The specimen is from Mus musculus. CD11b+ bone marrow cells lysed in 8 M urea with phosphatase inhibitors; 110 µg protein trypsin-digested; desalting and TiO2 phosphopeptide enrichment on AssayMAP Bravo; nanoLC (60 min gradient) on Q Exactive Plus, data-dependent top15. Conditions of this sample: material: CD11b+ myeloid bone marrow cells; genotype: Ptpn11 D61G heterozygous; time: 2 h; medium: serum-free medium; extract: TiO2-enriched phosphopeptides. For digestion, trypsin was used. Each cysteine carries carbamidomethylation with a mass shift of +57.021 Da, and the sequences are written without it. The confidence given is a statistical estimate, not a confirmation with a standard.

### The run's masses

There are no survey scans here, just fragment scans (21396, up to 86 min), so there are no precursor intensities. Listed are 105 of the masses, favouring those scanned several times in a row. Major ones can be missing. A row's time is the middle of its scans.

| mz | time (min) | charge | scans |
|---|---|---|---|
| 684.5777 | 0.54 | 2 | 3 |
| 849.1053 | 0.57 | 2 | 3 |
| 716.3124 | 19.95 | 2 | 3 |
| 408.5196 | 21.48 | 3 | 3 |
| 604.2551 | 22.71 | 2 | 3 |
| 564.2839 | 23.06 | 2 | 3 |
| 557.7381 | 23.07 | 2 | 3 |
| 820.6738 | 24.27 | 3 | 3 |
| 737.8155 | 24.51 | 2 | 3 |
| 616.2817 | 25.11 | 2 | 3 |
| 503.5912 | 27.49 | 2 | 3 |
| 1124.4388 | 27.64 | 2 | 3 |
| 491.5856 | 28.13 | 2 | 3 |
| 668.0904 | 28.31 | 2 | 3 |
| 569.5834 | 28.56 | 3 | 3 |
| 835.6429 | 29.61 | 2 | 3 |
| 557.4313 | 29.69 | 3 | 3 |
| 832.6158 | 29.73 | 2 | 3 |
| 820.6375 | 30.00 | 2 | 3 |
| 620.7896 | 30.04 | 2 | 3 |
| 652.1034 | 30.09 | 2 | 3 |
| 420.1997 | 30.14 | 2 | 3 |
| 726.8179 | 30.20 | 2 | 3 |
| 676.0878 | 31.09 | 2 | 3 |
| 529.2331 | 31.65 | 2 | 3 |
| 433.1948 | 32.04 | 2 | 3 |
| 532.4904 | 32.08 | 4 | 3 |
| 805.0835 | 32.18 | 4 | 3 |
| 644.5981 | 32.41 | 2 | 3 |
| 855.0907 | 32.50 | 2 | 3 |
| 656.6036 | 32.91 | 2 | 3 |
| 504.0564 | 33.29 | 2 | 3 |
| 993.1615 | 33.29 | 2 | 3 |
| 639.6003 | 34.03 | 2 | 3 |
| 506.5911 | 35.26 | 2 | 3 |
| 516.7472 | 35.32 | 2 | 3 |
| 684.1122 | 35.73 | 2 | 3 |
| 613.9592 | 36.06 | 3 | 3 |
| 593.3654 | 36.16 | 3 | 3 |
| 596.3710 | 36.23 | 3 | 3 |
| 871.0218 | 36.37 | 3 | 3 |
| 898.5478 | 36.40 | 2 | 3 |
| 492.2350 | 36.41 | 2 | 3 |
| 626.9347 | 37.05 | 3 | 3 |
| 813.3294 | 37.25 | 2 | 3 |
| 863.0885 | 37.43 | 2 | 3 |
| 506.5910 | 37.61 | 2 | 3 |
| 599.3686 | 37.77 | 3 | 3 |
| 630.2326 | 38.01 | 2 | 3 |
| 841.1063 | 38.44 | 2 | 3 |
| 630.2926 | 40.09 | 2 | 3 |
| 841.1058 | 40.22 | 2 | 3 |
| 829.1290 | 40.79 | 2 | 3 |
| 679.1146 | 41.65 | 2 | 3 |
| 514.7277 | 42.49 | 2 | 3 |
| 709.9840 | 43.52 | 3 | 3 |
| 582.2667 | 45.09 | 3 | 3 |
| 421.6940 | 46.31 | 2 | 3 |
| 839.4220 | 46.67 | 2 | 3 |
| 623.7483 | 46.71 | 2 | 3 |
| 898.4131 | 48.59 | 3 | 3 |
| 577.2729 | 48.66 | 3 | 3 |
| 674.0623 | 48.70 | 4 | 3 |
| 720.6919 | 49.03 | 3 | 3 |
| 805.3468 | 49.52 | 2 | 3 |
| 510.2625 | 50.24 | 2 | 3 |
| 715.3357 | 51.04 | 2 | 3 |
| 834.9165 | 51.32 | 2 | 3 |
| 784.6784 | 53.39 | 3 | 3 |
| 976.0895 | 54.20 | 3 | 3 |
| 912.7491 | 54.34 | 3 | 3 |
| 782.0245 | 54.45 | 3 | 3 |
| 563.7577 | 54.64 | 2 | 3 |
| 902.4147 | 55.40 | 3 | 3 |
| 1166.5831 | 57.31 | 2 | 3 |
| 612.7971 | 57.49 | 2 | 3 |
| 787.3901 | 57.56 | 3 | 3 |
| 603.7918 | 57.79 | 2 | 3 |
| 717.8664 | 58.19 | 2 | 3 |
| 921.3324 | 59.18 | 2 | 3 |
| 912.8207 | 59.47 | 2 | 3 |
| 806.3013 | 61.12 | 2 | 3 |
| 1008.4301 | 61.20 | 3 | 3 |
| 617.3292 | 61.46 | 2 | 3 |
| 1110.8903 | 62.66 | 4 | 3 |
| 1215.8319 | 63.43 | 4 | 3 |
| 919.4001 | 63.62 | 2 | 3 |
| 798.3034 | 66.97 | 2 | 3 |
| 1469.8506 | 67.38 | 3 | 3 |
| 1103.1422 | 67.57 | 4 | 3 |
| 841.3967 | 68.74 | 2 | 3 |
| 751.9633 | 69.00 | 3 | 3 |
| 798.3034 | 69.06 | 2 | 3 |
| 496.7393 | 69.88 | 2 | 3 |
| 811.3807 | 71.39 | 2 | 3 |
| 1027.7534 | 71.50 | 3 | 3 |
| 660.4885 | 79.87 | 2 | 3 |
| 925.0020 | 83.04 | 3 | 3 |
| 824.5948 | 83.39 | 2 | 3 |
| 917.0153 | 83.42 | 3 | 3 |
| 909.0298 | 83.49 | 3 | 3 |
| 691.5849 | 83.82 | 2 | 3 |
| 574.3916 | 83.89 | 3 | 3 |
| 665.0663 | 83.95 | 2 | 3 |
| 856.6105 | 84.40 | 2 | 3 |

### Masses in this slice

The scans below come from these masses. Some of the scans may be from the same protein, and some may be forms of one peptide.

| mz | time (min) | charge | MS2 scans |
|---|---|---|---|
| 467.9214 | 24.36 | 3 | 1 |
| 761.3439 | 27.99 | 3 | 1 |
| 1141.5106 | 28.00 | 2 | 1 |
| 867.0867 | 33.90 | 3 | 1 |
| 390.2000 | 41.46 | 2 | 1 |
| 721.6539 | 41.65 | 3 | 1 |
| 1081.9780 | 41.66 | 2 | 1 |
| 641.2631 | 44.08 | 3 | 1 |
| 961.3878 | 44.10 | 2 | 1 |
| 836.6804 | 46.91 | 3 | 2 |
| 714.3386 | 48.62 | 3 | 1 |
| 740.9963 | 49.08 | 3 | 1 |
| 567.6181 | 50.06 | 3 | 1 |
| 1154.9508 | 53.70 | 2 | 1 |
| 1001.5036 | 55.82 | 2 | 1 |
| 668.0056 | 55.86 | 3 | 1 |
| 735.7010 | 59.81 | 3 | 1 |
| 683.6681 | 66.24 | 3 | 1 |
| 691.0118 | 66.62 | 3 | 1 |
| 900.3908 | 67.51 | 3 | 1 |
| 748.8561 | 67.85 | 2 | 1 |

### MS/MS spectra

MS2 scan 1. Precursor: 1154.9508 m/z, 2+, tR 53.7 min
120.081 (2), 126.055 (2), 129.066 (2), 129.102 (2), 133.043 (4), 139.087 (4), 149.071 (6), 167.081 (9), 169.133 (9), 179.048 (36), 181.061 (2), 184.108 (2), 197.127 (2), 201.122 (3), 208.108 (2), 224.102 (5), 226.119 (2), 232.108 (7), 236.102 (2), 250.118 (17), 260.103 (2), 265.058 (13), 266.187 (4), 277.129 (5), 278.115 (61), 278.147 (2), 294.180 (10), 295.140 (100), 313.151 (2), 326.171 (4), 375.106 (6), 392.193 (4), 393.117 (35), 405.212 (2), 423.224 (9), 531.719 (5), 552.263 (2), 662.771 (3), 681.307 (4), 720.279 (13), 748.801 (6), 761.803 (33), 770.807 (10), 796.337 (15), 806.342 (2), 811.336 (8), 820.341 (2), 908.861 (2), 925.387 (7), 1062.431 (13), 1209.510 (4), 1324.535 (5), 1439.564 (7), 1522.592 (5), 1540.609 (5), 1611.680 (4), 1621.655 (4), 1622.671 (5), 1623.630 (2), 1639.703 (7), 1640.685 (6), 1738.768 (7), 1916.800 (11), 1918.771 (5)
Peak annotations:
y1 +C 179.048
y2 +V 278.115
y13 1623.630
y16 +PPV 1916.800
b2 +S[+79.9663]P 265.058
b3 +Q 393.117
y18-H2O(2+) 1062.431
b2-H3PO4 167.081
b3-H3PO4 295.140
b3-H2O 375.106
b4-H3PO4 392.193
internal PV-CO 169.133
internal PV 197.127
internal TV 201.122
internal PQ 226.119
internal PPV 294.180
internal PVE 326.171
internal PPVE 423.224
internal PPVEE 552.263
internal PPVEEE 681.307
imm(F) 120.081
imm(C(cam)) 133.043
Putative peptide: S[+79.9663]PQPPVEEEDEHFDDTVVC - probable
Protein: Heterogeneous nuclear ribonucleoprotein U (Hnrnpu, Q8VEK3)

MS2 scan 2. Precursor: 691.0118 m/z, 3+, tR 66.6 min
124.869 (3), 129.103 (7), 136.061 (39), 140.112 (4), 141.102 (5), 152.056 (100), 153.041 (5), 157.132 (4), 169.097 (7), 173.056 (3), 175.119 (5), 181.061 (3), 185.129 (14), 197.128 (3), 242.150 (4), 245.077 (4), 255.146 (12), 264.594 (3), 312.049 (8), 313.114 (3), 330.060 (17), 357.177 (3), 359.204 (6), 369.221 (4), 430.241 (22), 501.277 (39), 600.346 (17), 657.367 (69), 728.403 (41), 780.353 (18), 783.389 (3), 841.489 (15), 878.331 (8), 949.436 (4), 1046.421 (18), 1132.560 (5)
Peak annotations:
y1 +R 175.119
y3 +SP 359.204
y4 +A 430.241
y5 +A 501.277
y6 +V 600.346
y7 +G 657.367
y8 +A 728.403
y9 +L 841.489
b4 357.177
b8 878.331
b10 +PA 1046.421
y2-NH3 255.146
b8-H3PO4 780.353
b12-H3PO4 1132.560
internal PA-CO 141.102
internal AL-CO 157.132
internal PA 169.097
internal AL 185.129
internal AGL 242.150
Putative peptide: DAGLS[+79.9663]PEQPALALAGVAASPR - confident
Protein: Nuclear factor of activated T-cells, cytoplasmic 2 (Nfatc2, Q60591)

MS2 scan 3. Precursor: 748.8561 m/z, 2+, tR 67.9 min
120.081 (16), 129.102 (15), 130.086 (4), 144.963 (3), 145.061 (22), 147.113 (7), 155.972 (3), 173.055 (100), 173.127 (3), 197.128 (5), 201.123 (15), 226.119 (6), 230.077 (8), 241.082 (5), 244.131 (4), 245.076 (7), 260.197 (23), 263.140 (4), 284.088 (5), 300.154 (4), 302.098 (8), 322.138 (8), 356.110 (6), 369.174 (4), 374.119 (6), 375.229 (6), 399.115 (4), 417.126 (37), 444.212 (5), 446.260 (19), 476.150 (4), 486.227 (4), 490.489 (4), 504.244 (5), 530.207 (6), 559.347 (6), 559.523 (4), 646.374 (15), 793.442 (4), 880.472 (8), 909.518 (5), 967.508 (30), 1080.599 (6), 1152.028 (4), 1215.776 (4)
Peak annotations:
y1 +K 147.113
y2 +L 260.197
y3 +D 375.229
y4 +A 446.260
y5 +I 559.347
y6 +S 646.374
y7 +F 793.442
y8 +S 880.472
y9 +S 967.508
y10 +L 1080.599
b1 +[+43.0058]-E 173.055
b2 +E 302.098
b3 +D 417.126
b4 +L 530.207
y1-H2O 129.102
y1-NH3 130.086
b2-H2O 284.088
b3-H2O 399.115
a1 145.061
internal LS-CO 173.127
internal LS 201.123
internal ED 245.076
internal IAD 300.154
internal SSF 322.138
imm(F) 120.081
Putative peptide: [+43.0058]-EEDLSSFSIADLK - probable
Protein: Leukotriene A-4 hydrolase (Lta4h, P24527)

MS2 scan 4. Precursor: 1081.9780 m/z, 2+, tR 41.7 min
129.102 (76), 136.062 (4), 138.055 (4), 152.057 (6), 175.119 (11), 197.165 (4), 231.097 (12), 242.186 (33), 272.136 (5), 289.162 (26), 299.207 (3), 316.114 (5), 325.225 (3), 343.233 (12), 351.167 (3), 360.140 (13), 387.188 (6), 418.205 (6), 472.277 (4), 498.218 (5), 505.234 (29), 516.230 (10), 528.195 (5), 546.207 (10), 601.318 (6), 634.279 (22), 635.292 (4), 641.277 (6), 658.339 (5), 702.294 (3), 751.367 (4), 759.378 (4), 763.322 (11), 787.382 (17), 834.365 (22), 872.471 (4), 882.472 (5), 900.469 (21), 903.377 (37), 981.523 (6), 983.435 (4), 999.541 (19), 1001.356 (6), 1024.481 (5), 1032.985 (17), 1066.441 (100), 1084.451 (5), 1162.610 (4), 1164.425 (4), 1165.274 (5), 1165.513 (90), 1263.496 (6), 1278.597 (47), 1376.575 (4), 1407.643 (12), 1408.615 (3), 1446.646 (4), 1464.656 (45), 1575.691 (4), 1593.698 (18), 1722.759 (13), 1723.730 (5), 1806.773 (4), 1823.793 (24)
Peak annotations:
y1 +R 175.119
y2 +N 289.162
y3 +E 418.205
y4 +S 505.234
y5 +E 634.279
y6 +E 763.322
y7 +A 834.365
y8 +S[+79.9663] 1001.356
y9 +Y 1164.425
y10 +V 1263.496
y11 +I 1376.575
b2 +LK 242.186
b3 +T 343.233
b4 +E 472.277
b5 +E 601.318
b6 +G 658.339
b7 +E 787.382
b8 +I 900.469
b9 +V 999.541
b10 +Y 1162.610
y2-NH3 272.136
y8-H3PO4 903.377
y9-H3PO4 1066.441
y10-H3PO4 1165.513
y11-H3PO4 1278.597
y12-H3PO4 1407.643
y13-H3PO4 1464.656
y14-H3PO4 1593.698
y15-H3PO4 1722.759
y16-H3PO4 1823.793
b3-H2O 325.225
b8-H2O 882.472
b9-H2O 981.523
a8 872.471
prec-H3PO4(2+) 1032.985
internal TE 231.097
internal EEG 316.114
internal TEE 360.140
Putative peptide: LKTEEGEIVYS[+79.9663]AEESENR - confident
Protein: Heterogeneous nuclear ribonucleoprotein L-like (Hnrnpll, Q921F4)

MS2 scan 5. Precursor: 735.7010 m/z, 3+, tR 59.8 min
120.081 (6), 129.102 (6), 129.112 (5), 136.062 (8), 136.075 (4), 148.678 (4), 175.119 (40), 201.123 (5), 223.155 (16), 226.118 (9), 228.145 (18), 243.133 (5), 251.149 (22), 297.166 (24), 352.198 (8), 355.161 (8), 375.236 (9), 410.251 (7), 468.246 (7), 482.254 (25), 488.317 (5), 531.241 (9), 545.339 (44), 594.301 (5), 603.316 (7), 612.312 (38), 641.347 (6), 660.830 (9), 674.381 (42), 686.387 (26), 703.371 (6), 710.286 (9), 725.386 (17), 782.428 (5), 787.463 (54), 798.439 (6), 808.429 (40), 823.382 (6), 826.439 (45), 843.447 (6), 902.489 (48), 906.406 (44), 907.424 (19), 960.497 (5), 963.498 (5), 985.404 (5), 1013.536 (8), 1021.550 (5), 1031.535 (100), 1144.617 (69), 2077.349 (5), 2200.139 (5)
Peak annotations:
y1 +R 175.119
y3 +TV 375.236
y4 +L 488.317
y5 +G 545.339
y6 +E 674.381
y7 +I 787.463
y8 +D 902.489
y9 +E 1031.535
y10 +L 1144.617
y11(2+) +H 641.347
b2 +RA 228.145
b6 710.286
b9(2+) +LTH 531.241
b3-H3PO4 297.166
b4-H3PO4 410.251
b6-H3PO4 612.312
b7-H3PO4 725.386
b8-H3PO4 826.439
b8-H2O 906.406
b9-H3PO4 963.498
b9-H3PO4(2+) 482.254
b11-H3PO4(2+) 603.316
b12-H3PO4(2+) 660.830
b16-NH3(2+) 907.424
a1 129.112
internal LS 201.123
internal HL-CO 223.155
internal LE 243.133
internal HL 251.149
internal LTH 352.198
Putative peptide: RAS[+79.9663]LSDLTHLEDIEGLTVR - probable; else RASLS[+79.9663]DLTHLEDIEGLTVR - unlikely
Localization is not certain.
Protein: E3 ubiquitin-protein ligase rififylin (Rffl, Q6ZQM0)

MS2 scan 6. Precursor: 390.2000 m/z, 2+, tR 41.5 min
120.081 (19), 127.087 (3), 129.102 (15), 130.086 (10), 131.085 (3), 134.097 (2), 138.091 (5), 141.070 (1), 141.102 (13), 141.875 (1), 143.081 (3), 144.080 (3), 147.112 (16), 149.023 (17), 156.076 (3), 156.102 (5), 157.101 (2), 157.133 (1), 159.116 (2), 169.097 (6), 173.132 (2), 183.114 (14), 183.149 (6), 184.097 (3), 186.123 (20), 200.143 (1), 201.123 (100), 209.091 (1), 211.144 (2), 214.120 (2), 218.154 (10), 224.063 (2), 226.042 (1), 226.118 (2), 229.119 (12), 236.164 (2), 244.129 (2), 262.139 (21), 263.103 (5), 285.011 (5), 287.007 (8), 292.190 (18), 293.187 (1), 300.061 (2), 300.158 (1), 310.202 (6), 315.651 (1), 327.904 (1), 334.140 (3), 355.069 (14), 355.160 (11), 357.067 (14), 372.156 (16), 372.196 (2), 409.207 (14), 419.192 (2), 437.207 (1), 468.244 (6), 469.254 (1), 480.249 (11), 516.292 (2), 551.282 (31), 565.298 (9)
Peak annotations:
y1 +K 147.112
y2 +D 262.139
y3 +F 409.207
y4 +A 480.249
y5 +A 551.282
b2 +DL 229.119
b3 +A 300.158
y1-H2O 129.102
y1-NH3 130.086
y2-H2O 244.129
a2 201.123
internal AA 143.081
internal FD 263.103
internal AFD 334.140
imm(F) 120.081
Putative peptide: DLAAFDK - possible; else DIAAFDK - unlikely
I/L variants: identical fragment masses.
Protein: Leukotriene A-4 hydrolase (Lta4h, P24527) (or a close relative), if the peptide is right

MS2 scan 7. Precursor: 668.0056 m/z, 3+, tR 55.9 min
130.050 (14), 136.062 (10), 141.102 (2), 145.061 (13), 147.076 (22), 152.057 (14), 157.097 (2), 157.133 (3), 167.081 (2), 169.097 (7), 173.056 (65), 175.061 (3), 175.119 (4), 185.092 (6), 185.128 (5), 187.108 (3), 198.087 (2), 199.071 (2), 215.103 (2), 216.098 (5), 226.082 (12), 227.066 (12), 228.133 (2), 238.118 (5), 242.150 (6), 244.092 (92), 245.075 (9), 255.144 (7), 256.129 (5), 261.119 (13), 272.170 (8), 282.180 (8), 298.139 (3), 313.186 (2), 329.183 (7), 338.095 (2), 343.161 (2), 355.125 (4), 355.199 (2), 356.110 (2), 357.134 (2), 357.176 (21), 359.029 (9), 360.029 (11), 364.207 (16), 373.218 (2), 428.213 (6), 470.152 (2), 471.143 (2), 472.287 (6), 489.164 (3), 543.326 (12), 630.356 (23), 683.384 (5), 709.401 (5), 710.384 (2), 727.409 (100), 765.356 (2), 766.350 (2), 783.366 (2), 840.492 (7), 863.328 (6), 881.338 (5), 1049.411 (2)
Peak annotations:
y1 +R 175.119
y2 +P 272.170
y3 +T 373.218
y4 +V 472.287
y5 +A 543.326
y6 +S 630.356
y7 +P 727.409
y7(2+) 364.207
y8 +L 840.492
b2 +LN 228.133
b8 881.338
y2-NH3 255.144
y7-H2O 709.401
y7-NH3 710.384
y7-H2O(2+) 355.199
b3-NH3 298.139
b8-H3PO4 783.366
b8-H2O 863.328
internal PSA-H2O 238.118
internal PSA 256.129
internal PAL 282.180
Putative peptide: LNSPTNSS[+79.9663]PALLPSAVTPR - possible; else LNSPTNS[+79.9663]SPALLPSAVTPR - unlikely; else LNS[+79.9663]PTNSSPALLPSAVTPR - unlikely; else LNSPT[+79.9663]NSSPALLPSAVTPR - unlikely
Localization is not certain.
Protein: Regulator of cell cycle RGCC (Rgcc, Q9DBX1)

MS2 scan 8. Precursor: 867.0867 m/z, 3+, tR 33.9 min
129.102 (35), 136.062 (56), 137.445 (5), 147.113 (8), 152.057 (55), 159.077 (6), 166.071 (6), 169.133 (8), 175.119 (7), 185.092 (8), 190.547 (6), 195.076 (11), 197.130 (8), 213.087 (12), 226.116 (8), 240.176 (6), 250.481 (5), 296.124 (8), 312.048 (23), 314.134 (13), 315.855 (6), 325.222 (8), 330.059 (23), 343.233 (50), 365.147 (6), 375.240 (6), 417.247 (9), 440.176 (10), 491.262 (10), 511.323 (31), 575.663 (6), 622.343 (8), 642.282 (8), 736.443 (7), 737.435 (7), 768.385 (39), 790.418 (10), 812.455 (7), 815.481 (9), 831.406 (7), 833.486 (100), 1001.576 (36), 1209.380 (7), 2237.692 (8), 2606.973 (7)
Peak annotations:
y1 +K 147.113
y3 +PV 343.233
y5 +PA 511.323
y8 +PPQ 833.486
y8(2+) 417.247
y10 +PA 1001.576
y1-H2O 129.102
y3-H2O 325.222
b2-H2O 213.087
b3-H2O 314.134
internal PAPPQ 491.262
Putative peptide: ETTSGTTAEPVKNNS[+79.9663]PAPPQPAPVK as its M+1 isotope - likely
Protein: Cyclin-dependent kinase 12 (Cdk12, Q14AX6), if the peptide is right

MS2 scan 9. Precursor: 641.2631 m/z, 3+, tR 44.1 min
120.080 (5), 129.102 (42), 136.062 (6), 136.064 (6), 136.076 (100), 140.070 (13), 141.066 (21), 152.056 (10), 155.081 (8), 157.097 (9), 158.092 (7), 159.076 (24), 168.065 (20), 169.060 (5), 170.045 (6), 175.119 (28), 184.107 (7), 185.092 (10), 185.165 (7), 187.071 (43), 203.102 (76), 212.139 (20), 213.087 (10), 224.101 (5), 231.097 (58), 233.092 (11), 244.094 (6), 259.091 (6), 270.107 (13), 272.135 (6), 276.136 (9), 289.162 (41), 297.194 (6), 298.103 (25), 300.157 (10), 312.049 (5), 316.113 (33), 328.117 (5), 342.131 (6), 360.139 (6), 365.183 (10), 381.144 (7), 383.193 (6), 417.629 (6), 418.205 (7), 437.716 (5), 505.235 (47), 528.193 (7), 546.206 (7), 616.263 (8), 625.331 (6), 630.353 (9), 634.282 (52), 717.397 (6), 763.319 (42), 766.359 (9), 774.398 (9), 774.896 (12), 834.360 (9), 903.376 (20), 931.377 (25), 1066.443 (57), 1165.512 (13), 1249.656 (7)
Against scan 4, the neutral mass is about 241.17 Da lighter. Shared peaks include that scan's y1, y2, y3, y4, y5, y6 and y7. Shifted by that mass: scan 4's b4 to 231.097 (b2 here), b5 to 360.139 (b3 here), b7 to 546.206 (b5 here).
Peak annotations:
y1 +R 175.119
y2 +N 289.162
y3 +E 418.205
y4 +S 505.235
y5 +E 634.282
y6 +E 763.319
y7 +A 834.360
b2 +TE 231.097
b3 +E 360.139
b5 +GE 546.206
y1-NH3 158.092
y2-NH3 272.135
y5-H2O 616.263
y8-H3PO4 903.376
y9-H3PO4 1066.443
y10-H3PO4 1165.512
b2-H2O 213.087
b3-H2O 342.131
b5-H2O 528.193
a2 203.102
internal EG-CO 159.076
internal EG-H2O 169.060
internal EG 187.071
internal EN 244.094
internal EE 259.091
internal EEG-H2O 298.103
internal GEI 300.157
internal EEG 316.113
imm(Y) 136.076
Putative peptide: TEEGEIVYS[+79.9663]AEESENR - confident
Protein: Heterogeneous nuclear ribonucleoprotein L-like (Hnrnpll, Q921F4)

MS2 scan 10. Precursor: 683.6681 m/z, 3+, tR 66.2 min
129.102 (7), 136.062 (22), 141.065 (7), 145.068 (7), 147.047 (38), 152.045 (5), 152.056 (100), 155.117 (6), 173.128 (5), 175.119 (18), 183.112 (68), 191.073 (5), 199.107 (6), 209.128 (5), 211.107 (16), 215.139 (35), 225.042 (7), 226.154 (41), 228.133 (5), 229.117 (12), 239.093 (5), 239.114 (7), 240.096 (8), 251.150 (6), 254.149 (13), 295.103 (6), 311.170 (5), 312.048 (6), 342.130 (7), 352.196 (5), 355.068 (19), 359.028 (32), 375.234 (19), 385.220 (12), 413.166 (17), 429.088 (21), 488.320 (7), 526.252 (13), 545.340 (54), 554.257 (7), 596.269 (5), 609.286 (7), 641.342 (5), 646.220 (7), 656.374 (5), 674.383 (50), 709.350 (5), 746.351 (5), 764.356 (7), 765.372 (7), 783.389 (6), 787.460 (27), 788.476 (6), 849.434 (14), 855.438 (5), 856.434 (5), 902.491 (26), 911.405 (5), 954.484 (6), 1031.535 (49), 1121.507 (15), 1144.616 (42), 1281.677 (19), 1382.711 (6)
Compared with scan 5, the neutral mass is about 156.10 Da lighter. Recurring here: that scan's y4, y5, y6, y7, y8, y9, y10 and y11(2+).
Peak annotations:
y1 +R 175.119
y3 +TV 375.234
y4 +L 488.320
y5 +G 545.340
y6 +E 674.383
y7 +I 787.460
y8 +D 902.491
y9 +E 1031.535
y10 +L 1144.616
y11 +H 1281.677
y11(2+) 641.342
y12 +T 1382.711
y15(2+) +SDL 849.434
y6-H2O 656.374
b2-H3PO4 141.065
b3-H3PO4 254.149
internal LTH 352.196
Putative peptide: AS[+79.9663]LSDLTHLEDIEGLTVR - confident
Protein: E3 ubiquitin-protein ligase rififylin (Rffl, Q6ZQM0)

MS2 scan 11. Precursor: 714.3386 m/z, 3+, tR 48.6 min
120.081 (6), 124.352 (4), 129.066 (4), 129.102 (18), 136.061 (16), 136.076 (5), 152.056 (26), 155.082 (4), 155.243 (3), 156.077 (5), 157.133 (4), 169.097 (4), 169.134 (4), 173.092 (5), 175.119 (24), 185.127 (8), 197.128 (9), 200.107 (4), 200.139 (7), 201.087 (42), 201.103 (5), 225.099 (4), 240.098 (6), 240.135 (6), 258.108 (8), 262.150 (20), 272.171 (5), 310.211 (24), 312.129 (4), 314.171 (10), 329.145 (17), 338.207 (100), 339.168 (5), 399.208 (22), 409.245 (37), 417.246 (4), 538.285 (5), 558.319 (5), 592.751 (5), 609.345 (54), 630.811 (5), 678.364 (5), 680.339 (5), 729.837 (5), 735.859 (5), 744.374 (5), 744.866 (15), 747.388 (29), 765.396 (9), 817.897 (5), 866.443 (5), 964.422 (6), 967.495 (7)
Peak annotations:
y1 +R 175.119
y2 +S 262.150
y3 +H 399.208
y3(2+) 200.107
y5 +PL 609.345
y8 +TSS[+79.9663] 964.422
b3 +[-17.0265]-QLL 338.207
b4 +A 409.245
b5 +E 538.285
y6-H3PO4 678.364
y7-H3PO4 765.396
y8-H3PO4 866.443
y9-H3PO4 967.495
y15-H3PO4(2+) 817.897
b12-H2O(2+) 630.811
a2 197.128
a3 310.211
internal LA-CO 157.133
internal AE-CO 173.092
internal LA 185.127
internal AE 201.087
internal SH 225.099
internal EQ-H2O 240.098
internal EQ 258.108
internal SSH 312.129
internal LAE 314.171
internal AEQ 329.145
Putative peptide: [-17.0265]-QLLAEQVSSHTTSS[+79.9663]PLHSR - probable
Protein: Syntaxin-16 (Stx16, Q8BVI5)

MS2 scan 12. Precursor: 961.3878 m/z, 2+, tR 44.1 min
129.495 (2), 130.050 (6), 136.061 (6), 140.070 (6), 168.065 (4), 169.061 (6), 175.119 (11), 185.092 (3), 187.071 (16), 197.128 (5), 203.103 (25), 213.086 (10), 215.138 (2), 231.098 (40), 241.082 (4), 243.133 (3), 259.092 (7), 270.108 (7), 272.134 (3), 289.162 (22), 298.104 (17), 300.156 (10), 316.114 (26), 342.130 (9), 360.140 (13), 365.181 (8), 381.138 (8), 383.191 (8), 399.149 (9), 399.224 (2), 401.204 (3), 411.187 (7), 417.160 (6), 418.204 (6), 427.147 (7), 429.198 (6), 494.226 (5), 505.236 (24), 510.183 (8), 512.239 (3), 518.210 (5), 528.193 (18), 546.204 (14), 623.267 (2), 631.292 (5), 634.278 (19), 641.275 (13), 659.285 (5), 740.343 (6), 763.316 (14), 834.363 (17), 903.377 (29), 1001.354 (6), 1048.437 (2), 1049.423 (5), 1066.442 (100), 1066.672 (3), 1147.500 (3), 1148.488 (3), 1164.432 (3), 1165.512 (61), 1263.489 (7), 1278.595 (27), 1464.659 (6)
Same neutral mass as scan 9, in a different charge state and at about the same time. Shared peaks include that scan's b5, y1, y2, y3, y4, y5, y6 and y7.
Peak annotations:
y1 +R 175.119
y2 +N 289.162
y3 +E 418.204
y4 +S 505.236
y5 +E 634.278
y6 +E 763.316
y7 +A 834.363
y8 +S[+79.9663] 1001.354
y10 +VY 1263.489
b2 +TE 231.098
b3 +E 360.140
b4 +G 417.160
b5 +E 546.204
b6 +I 659.285
y2-NH3 272.134
y8-H3PO4 903.377
y9-H3PO4 1066.442
y10-H3PO4 1165.512
y11-H3PO4 1278.595
y13-H3PO4 1464.659
b2-H2O 213.086
b3-H2O 342.130
b4-H2O 399.149
b5-H2O 528.193
b6-H2O 641.275
b7-H2O 740.343
a2 203.103
a5 518.210
a6 631.292
internal EG-H2O 169.061
internal EG 187.071
internal EI-CO 215.138
internal EE-H2O 241.082
internal EI 243.133
internal EE 259.092
internal EEG-H2O 298.104
internal GEI 300.156
internal EEG 316.114
internal GEIV 399.224
internal EGEI 429.198
Putative peptide: TEEGEIVYS[+79.9663]AEESENR - confident
Protein: Heterogeneous nuclear ribonucleoprotein L-like (Hnrnpll, Q921F4)

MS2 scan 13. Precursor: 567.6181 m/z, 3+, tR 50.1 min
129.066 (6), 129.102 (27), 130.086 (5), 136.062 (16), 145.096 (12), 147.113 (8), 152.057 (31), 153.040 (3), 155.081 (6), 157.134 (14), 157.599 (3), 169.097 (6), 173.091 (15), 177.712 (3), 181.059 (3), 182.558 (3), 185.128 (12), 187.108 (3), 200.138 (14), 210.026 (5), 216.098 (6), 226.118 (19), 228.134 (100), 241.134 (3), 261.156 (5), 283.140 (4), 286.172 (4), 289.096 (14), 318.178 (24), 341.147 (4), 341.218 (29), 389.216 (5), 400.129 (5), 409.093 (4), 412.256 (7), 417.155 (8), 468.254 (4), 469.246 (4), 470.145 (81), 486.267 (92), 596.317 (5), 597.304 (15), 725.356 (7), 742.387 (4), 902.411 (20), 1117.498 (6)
Peak annotations:
y1 +K 147.113
y2 +N 261.156
y3 +G 318.178
y4 +A 389.216
y5 +P 486.267
y7 +QQ 742.387
y8 +C 902.411
y10 +SQ 1117.498
b2 +[+43.0058]-AL 228.134
b3 +L 341.218
b4 +A 412.256
y1-H2O 129.102
y1-NH3 130.086
y5-NH3 469.246
y6-NH3 597.304
y7-NH3 725.356
a2 200.138
internal AG 129.066
internal AT-CO 145.096
internal AT-H2O 155.081
internal LA-CO 157.134
internal PA 169.097
internal AT 173.091
internal LA 185.128
internal SQ 216.098
internal QP 226.118
internal QC 289.096
internal QCQ 417.155
Putative peptide: [+43.0058]-ALLATASQCQQPAGNK - probable
Protein: Adenylyl cyclase-associated protein 1 (Cap1, P40124)

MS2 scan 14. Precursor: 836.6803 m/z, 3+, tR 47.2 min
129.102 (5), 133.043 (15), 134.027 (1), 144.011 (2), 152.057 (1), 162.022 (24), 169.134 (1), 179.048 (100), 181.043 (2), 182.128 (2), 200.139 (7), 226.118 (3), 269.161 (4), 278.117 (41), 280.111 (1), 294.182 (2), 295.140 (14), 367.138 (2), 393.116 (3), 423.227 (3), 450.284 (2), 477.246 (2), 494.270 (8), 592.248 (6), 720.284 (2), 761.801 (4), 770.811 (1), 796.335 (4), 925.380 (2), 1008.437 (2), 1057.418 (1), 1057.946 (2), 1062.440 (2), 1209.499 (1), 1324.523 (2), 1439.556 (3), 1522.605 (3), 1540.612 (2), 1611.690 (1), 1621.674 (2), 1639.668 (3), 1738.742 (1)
Against scan 1, this peptide measures about 199.13 Da heavier. The peaks in common include scan 1's y1 and y2. Moved by the same mass: scan 1's b3 to 592.248 (b5 here).
Peak annotations:
y1 +C 179.048
y2 +V 278.117
b2 +AK 200.139
b3 +S[+79.9663] 367.138
b5 +PQ 592.248
y18-H2O(2+) 1062.440
b2-H2O 182.128
b3-H3PO4 269.161
b5-H3PO4 494.270
b18-H2O(2+) 1057.418
internal PQ 226.118
internal PPV 294.182
internal S[+79.9663]PQ 393.116
internal PPVE 423.227
imm(C(cam)) 133.043
Putative peptide: AKS[+79.9663]PQPPVEEEDEHFDDTVVC - probable
Protein: Heterogeneous nuclear ribonucleoprotein U (Hnrnpu, Q8VEK3)

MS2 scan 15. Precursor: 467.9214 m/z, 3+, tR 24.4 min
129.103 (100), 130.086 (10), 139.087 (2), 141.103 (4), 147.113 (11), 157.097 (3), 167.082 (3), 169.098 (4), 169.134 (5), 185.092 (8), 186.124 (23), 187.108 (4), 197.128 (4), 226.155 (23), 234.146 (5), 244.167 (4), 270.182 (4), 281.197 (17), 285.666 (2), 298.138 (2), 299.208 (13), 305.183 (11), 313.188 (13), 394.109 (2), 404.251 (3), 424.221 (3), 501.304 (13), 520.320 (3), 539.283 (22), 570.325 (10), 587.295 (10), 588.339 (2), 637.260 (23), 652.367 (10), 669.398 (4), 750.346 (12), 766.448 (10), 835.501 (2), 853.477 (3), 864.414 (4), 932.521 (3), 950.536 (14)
Peak annotations:
y1 +K 147.113
y2 +S 234.146
y3 +A 305.183
y4 +V 404.251
y5 +P 501.304
b2 +KP 226.155
y1-H2O 129.103
y1-NH3 130.086
y6-H3PO4 570.325
y6-H3PO4(2+) 285.666
y7-H3PO4 669.398
y7-NH3 750.346
y8-H3PO4 766.448
y9-H3PO4 853.477
y10-H3PO4 950.536
y12-H3PO4(2+) 588.339
b5-H2O 520.320
internal KPS 313.188
Putative peptide: KPKPSPVS[+79.9663]PVASK - confident
Protein: E3 ubiquitin-protein ligase RNF213 (Rnf213, E9Q555)

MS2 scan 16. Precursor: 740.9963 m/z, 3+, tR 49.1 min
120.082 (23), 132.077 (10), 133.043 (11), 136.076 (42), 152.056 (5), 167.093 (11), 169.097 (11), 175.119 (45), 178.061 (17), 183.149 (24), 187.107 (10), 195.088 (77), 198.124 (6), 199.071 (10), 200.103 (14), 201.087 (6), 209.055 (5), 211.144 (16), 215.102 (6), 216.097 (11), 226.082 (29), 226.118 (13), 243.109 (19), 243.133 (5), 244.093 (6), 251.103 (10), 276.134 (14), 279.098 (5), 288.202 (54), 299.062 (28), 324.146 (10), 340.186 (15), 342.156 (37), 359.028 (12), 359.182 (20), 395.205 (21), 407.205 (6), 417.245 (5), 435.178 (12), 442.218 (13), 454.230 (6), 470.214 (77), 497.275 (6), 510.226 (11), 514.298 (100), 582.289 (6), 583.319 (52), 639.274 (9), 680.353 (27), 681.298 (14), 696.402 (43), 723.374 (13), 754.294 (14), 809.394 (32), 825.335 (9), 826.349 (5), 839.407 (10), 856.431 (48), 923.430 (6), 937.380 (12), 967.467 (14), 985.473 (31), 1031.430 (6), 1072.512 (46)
Peak annotations:
y1 +R 175.119
y2 +L 288.202
y3 +E 417.245
y4 +P 514.298
y5 +S[+79.9663] 681.298
b2 +GH 195.088
b3 +F 342.156
b4 +Q 470.214
b6 +PL 680.353
b7 +E 809.394
b8 +N 923.430
y4-NH3 497.275
y5-H3PO4 583.319
y6-H3PO4 696.402
y7-H3PO4 856.431
y7-NH3 937.380
y8-H3PO4 985.473
y9-H3PO4 1072.512
b3-H2O 324.146
a2 167.093
a4 442.218
internal PL-CO 183.149
internal QP-CO 198.124
internal PL 211.144
internal QS 216.097
internal EN-H2O 226.082
internal QP 226.118
internal NQ 243.109
internal LE 243.133
internal EN 244.093
internal FQ 276.134
internal PLE 340.186
internal PLEN 454.230
internal PLENQ 582.289
imm(F) 120.082
imm(C(cam)) 133.043
Putative peptide: GHFQPLENQSECLS[+79.9663]PELR - confident
Protein: Zinc finger protein 655 (Znf655, Q9CZP3)

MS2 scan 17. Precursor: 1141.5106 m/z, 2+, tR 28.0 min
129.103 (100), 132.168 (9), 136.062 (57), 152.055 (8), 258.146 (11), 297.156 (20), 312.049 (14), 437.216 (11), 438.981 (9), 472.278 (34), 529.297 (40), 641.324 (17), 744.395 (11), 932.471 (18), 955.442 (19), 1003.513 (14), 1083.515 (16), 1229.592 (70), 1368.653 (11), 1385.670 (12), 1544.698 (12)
Peak annotations:
y4 472.278
y5 +G 529.297
y8 +GSA 744.395
y10 +TS 932.471
y11 +A 1003.513
y13 +PE 1229.592
b6 641.324
y1-H2O 129.103
y2-H2O 258.146
y15-H3PO4 1385.670
b10-H3PO4 955.442
internal PAQ 297.156
Putative peptide: SEKPAQSASS[+79.9663]PEATSGSAGPVEK - likely; else SEKPAQS[+79.9663]ASSPEATSGSAGPVEK - unlikely; else SEKPAQSAS[+79.9663]SPEATSGSAGPVEK - unlikely
Localization is not certain.
Protein: Histone-lysine N-methyltransferase NSD3 (Nsd3, Q6P2L6)

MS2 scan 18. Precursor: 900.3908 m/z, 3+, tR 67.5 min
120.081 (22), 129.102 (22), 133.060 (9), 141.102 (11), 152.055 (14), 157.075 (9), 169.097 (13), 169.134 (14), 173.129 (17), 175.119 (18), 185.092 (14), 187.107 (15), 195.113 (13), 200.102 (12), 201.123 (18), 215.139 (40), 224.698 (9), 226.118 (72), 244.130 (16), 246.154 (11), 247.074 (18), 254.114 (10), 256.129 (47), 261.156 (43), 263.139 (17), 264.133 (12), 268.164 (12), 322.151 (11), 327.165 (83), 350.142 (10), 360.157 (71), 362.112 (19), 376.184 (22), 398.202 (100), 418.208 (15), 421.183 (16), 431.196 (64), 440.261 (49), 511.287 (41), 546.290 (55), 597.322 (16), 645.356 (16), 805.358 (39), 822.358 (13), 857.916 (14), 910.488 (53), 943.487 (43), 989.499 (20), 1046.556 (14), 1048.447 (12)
Peak annotations: no ion series assigned
Putative peptide: none found

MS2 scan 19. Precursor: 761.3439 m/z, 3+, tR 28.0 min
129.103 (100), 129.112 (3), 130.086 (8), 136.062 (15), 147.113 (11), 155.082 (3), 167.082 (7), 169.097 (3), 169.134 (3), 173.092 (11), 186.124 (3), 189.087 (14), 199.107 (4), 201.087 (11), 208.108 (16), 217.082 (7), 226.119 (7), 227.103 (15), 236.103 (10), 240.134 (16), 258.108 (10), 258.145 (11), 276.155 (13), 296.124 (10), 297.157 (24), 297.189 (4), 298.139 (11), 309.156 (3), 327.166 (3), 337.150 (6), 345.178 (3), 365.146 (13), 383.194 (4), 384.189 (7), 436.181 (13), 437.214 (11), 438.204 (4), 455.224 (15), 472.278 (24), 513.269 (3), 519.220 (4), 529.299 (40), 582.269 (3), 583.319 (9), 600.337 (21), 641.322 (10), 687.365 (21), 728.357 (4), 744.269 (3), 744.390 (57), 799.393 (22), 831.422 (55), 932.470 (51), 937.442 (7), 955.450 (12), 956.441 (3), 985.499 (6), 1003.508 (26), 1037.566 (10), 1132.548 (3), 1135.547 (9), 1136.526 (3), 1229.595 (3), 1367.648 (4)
Peak annotations:
y1 +K 147.113
y2 +E 276.155
y4 +PV 472.278
y5 +G 529.299
y6 +A 600.337
y7 +S 687.365
y8 +G 744.390
y9 +S 831.422
y10 +T 932.470
y11 +A 1003.508
y12 +E 1132.548
y13 +P 1229.595
b2 +SE 217.082
b3 +K 345.178
b3(2+) 173.092
b5 +PA 513.269
b6 +Q 641.322
b7 +S 728.357
b8 +A 799.393
y1-H2O 129.103
y1-NH3 130.086
y2-H2O 258.145
y11-H2O 985.499
b3-H2O 327.166
b10-H3PO4 955.450
a2 189.087
internal GP 155.082
internal PA 169.097
internal PE-CO 199.107
internal EA 201.087
internal AGP 226.119
internal PE 227.103
internal PAQ 297.157
internal PEA 298.139
internal GPVE 383.194
internal PAQS 384.189
internal PAQSA 455.224
Putative peptide: SEKPAQSASS[+79.9663]PEATSGSAGPVEK - likely; else SEKPAQSAS[+79.9663]SPEATSGSAGPVEK - unlikely
Localization is not certain.
Protein: Histone-lysine N-methyltransferase NSD3 (Nsd3, Q6P2L6)

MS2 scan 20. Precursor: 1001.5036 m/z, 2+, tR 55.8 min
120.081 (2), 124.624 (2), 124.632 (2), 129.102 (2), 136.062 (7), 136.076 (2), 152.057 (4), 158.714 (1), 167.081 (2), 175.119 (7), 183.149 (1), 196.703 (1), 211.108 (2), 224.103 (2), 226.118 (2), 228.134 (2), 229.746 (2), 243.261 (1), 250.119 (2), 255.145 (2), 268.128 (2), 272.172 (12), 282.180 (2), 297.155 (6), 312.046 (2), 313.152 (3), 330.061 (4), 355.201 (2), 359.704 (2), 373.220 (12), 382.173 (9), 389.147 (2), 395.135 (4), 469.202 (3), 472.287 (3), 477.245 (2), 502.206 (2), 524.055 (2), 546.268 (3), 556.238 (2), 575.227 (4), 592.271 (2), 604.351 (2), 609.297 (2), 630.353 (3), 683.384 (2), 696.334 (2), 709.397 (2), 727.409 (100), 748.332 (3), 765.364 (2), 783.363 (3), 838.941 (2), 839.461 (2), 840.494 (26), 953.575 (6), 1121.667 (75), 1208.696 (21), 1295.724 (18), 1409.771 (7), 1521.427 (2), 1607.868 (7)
Peak annotations:
y1 +R 175.119
y2 +P 272.172
y3 +T 373.220
y4 +V 472.287
y6 +SA 630.353
y7 +P 727.409
y8 +L 840.494
y9 +L 953.575
y11 +PA 1121.667
y12 +S 1208.696
y13 +S 1295.724
y14 +N 1409.771
y16 +PT 1607.868
b2 +LN 228.134
b3 +S[+79.9663] 395.135
y2-NH3 255.145
y7-H2O 709.397
b2-NH3 211.108
b3-H3PO4 297.155
b5-H2O 575.227
b6-H3PO4 609.297
b7-H3PO4 696.334
b8-H3PO4 783.363
internal PAL 282.180
internal PTN 313.152
Putative peptide: LNS[+79.9663]PTNSSPALLPSAVTPR - confident
Protein: Regulator of cell cycle RGCC (Rgcc, Q9DBX1)

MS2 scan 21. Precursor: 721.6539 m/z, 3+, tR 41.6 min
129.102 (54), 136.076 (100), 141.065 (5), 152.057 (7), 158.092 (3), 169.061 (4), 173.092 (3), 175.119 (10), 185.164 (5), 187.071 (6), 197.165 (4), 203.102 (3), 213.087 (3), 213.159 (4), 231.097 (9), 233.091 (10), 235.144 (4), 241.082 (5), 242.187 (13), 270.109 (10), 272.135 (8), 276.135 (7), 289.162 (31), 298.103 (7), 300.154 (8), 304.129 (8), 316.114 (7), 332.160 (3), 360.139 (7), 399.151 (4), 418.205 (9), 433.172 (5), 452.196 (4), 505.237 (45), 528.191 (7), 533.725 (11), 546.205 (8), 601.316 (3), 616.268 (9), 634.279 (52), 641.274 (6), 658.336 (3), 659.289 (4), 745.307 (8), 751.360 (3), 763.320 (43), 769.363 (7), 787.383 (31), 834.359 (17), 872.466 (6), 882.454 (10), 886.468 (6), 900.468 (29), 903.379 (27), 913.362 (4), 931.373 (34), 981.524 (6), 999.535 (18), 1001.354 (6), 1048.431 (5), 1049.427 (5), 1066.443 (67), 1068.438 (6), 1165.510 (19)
The same neutral mass as scan 4, at another charge and at about the same time. Shared peaks include scan 4's y1, y2, y3, y4, y5, y6, y7 and y8.
Peak annotations:
y1 +R 175.119
y2 +N 289.162
y3 +E 418.205
y4 +S 505.237
y5 +E 634.279
y6 +E 763.320
y7 +A 834.359
y8 +S[+79.9663] 1001.354
b2 +LK 242.187
b5 +TEE 601.316
b6 +G 658.336
b7 +E 787.383
b8 +I 900.468
b9 +V 999.535
y1-NH3 158.092
y2-NH3 272.135
y5-H2O 616.268
y6-H2O 745.307
y8-H3PO4 903.379
y8-H3PO4(2+) 452.196
y9-H3PO4 1066.443
y9-H3PO4(2+) 533.725
y10-H3PO4 1165.510
b8-H2O 882.454
b9-H2O 981.524
a8 872.466
internal EG-H2O 169.061
internal IV-CO 185.164
internal EG 187.071
internal TE-CO 203.102
internal TE-H2O 213.087
internal IV 213.159
internal TE 231.097
internal EEG-H2O 298.103
internal GEI 300.154
internal EEG 316.114
internal TEE 360.139
imm(Y) 136.076
Putative peptide: LKTEEGEIVYS[+79.9663]AEESENR - confident
Protein: Heterogeneous nuclear ribonucleoprotein L-like (Hnrnpll, Q921F4)

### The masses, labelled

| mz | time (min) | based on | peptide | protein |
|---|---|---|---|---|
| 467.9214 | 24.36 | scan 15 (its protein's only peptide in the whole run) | KPKPSPVS[+79.9663]PVASK | Rnf213 (rests on one peptide) |
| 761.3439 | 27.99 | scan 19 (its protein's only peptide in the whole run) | SEKPAQSASS[+79.9663]PEATSGSAGPVEK (site uncertain) | Nsd3 (rests on one peptide) |
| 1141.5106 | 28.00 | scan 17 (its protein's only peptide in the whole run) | SEKPAQSASS[+79.9663]PEATSGSAGPVEK (site uncertain) | Nsd3 (rests on one peptide) |
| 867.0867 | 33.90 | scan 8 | ETTSGTTAEPVKNNS[+79.9663]PAPPQPAPVK as its M+1 isotope (uncertain) | Cdk12, if the peptide is right |
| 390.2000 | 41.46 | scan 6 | DLAAFDK (only a guess) | Lta4h (or a close relative), if the peptide is right |
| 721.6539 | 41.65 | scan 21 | LKTEEGEIVYS[+79.9663]AEESENR | Hnrnpll |
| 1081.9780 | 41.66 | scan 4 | LKTEEGEIVYS[+79.9663]AEESENR | Hnrnpll |
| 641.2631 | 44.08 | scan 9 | TEEGEIVYS[+79.9663]AEESENR | Hnrnpll |
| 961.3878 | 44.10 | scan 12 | TEEGEIVYS[+79.9663]AEESENR | Hnrnpll |
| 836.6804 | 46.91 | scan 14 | AKS[+79.9663]PQPPVEEEDEHFDDTVVC | Hnrnpu |
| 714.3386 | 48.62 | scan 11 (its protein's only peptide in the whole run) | [-17.0265]-QLLAEQVSSHTTSS[+79.9663]PLHSR | Stx16 (rests on one peptide) |
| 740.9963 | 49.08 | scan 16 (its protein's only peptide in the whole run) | GHFQPLENQSECLS[+79.9663]PELR | Znf655 (rests on one peptide) |
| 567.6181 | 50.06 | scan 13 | [+43.0058]-ALLATASQCQQPAGNK | Cap1 |
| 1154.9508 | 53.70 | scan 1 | S[+79.9663]PQPPVEEEDEHFDDTVVC | Hnrnpu |
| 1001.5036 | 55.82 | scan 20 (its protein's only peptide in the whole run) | LNS[+79.9663]PTNSSPALLPSAVTPR | Rgcc (rests on one peptide) |
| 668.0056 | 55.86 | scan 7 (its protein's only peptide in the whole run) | LNSPTNSS[+79.9663]PALLPSAVTPR (site uncertain) | Rgcc (rests on one peptide) |
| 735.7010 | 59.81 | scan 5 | RAS[+79.9663]LSDLTHLEDIEGLTVR (site uncertain) | Rffl |
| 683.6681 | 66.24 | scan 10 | AS[+79.9663]LSDLTHLEDIEGLTVR | Rffl |
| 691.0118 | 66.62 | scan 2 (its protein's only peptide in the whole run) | DAGLS[+79.9663]PEQPALALAGVAASPR | Nfatc2 (rests on one peptide) |
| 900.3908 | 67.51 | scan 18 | unlabelled | - |
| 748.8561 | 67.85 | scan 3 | [+43.0058]-EEDLSSFSIADLK | Lta4h |

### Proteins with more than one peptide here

- Scans 1 and 14: 2 peptides of Heterogeneous nuclear ribonucleoprotein U (Hnrnpu, Q8VEK3). These scans cover residues 245-265 of its 800 residues.
- Scans 4, 9, 12 and 21: 2 peptides of Heterogeneous nuclear ribonucleoprotein L-like (Hnrnpll, Q921F4). These scans cover residues 27-44 of its 591 residues.
- Scans 5 and 10: 2 peptides of E3 ubiquitin-protein ligase rififylin (Rffl, Q6ZQM0). These scans cover residues 252-270 of its 377 residues.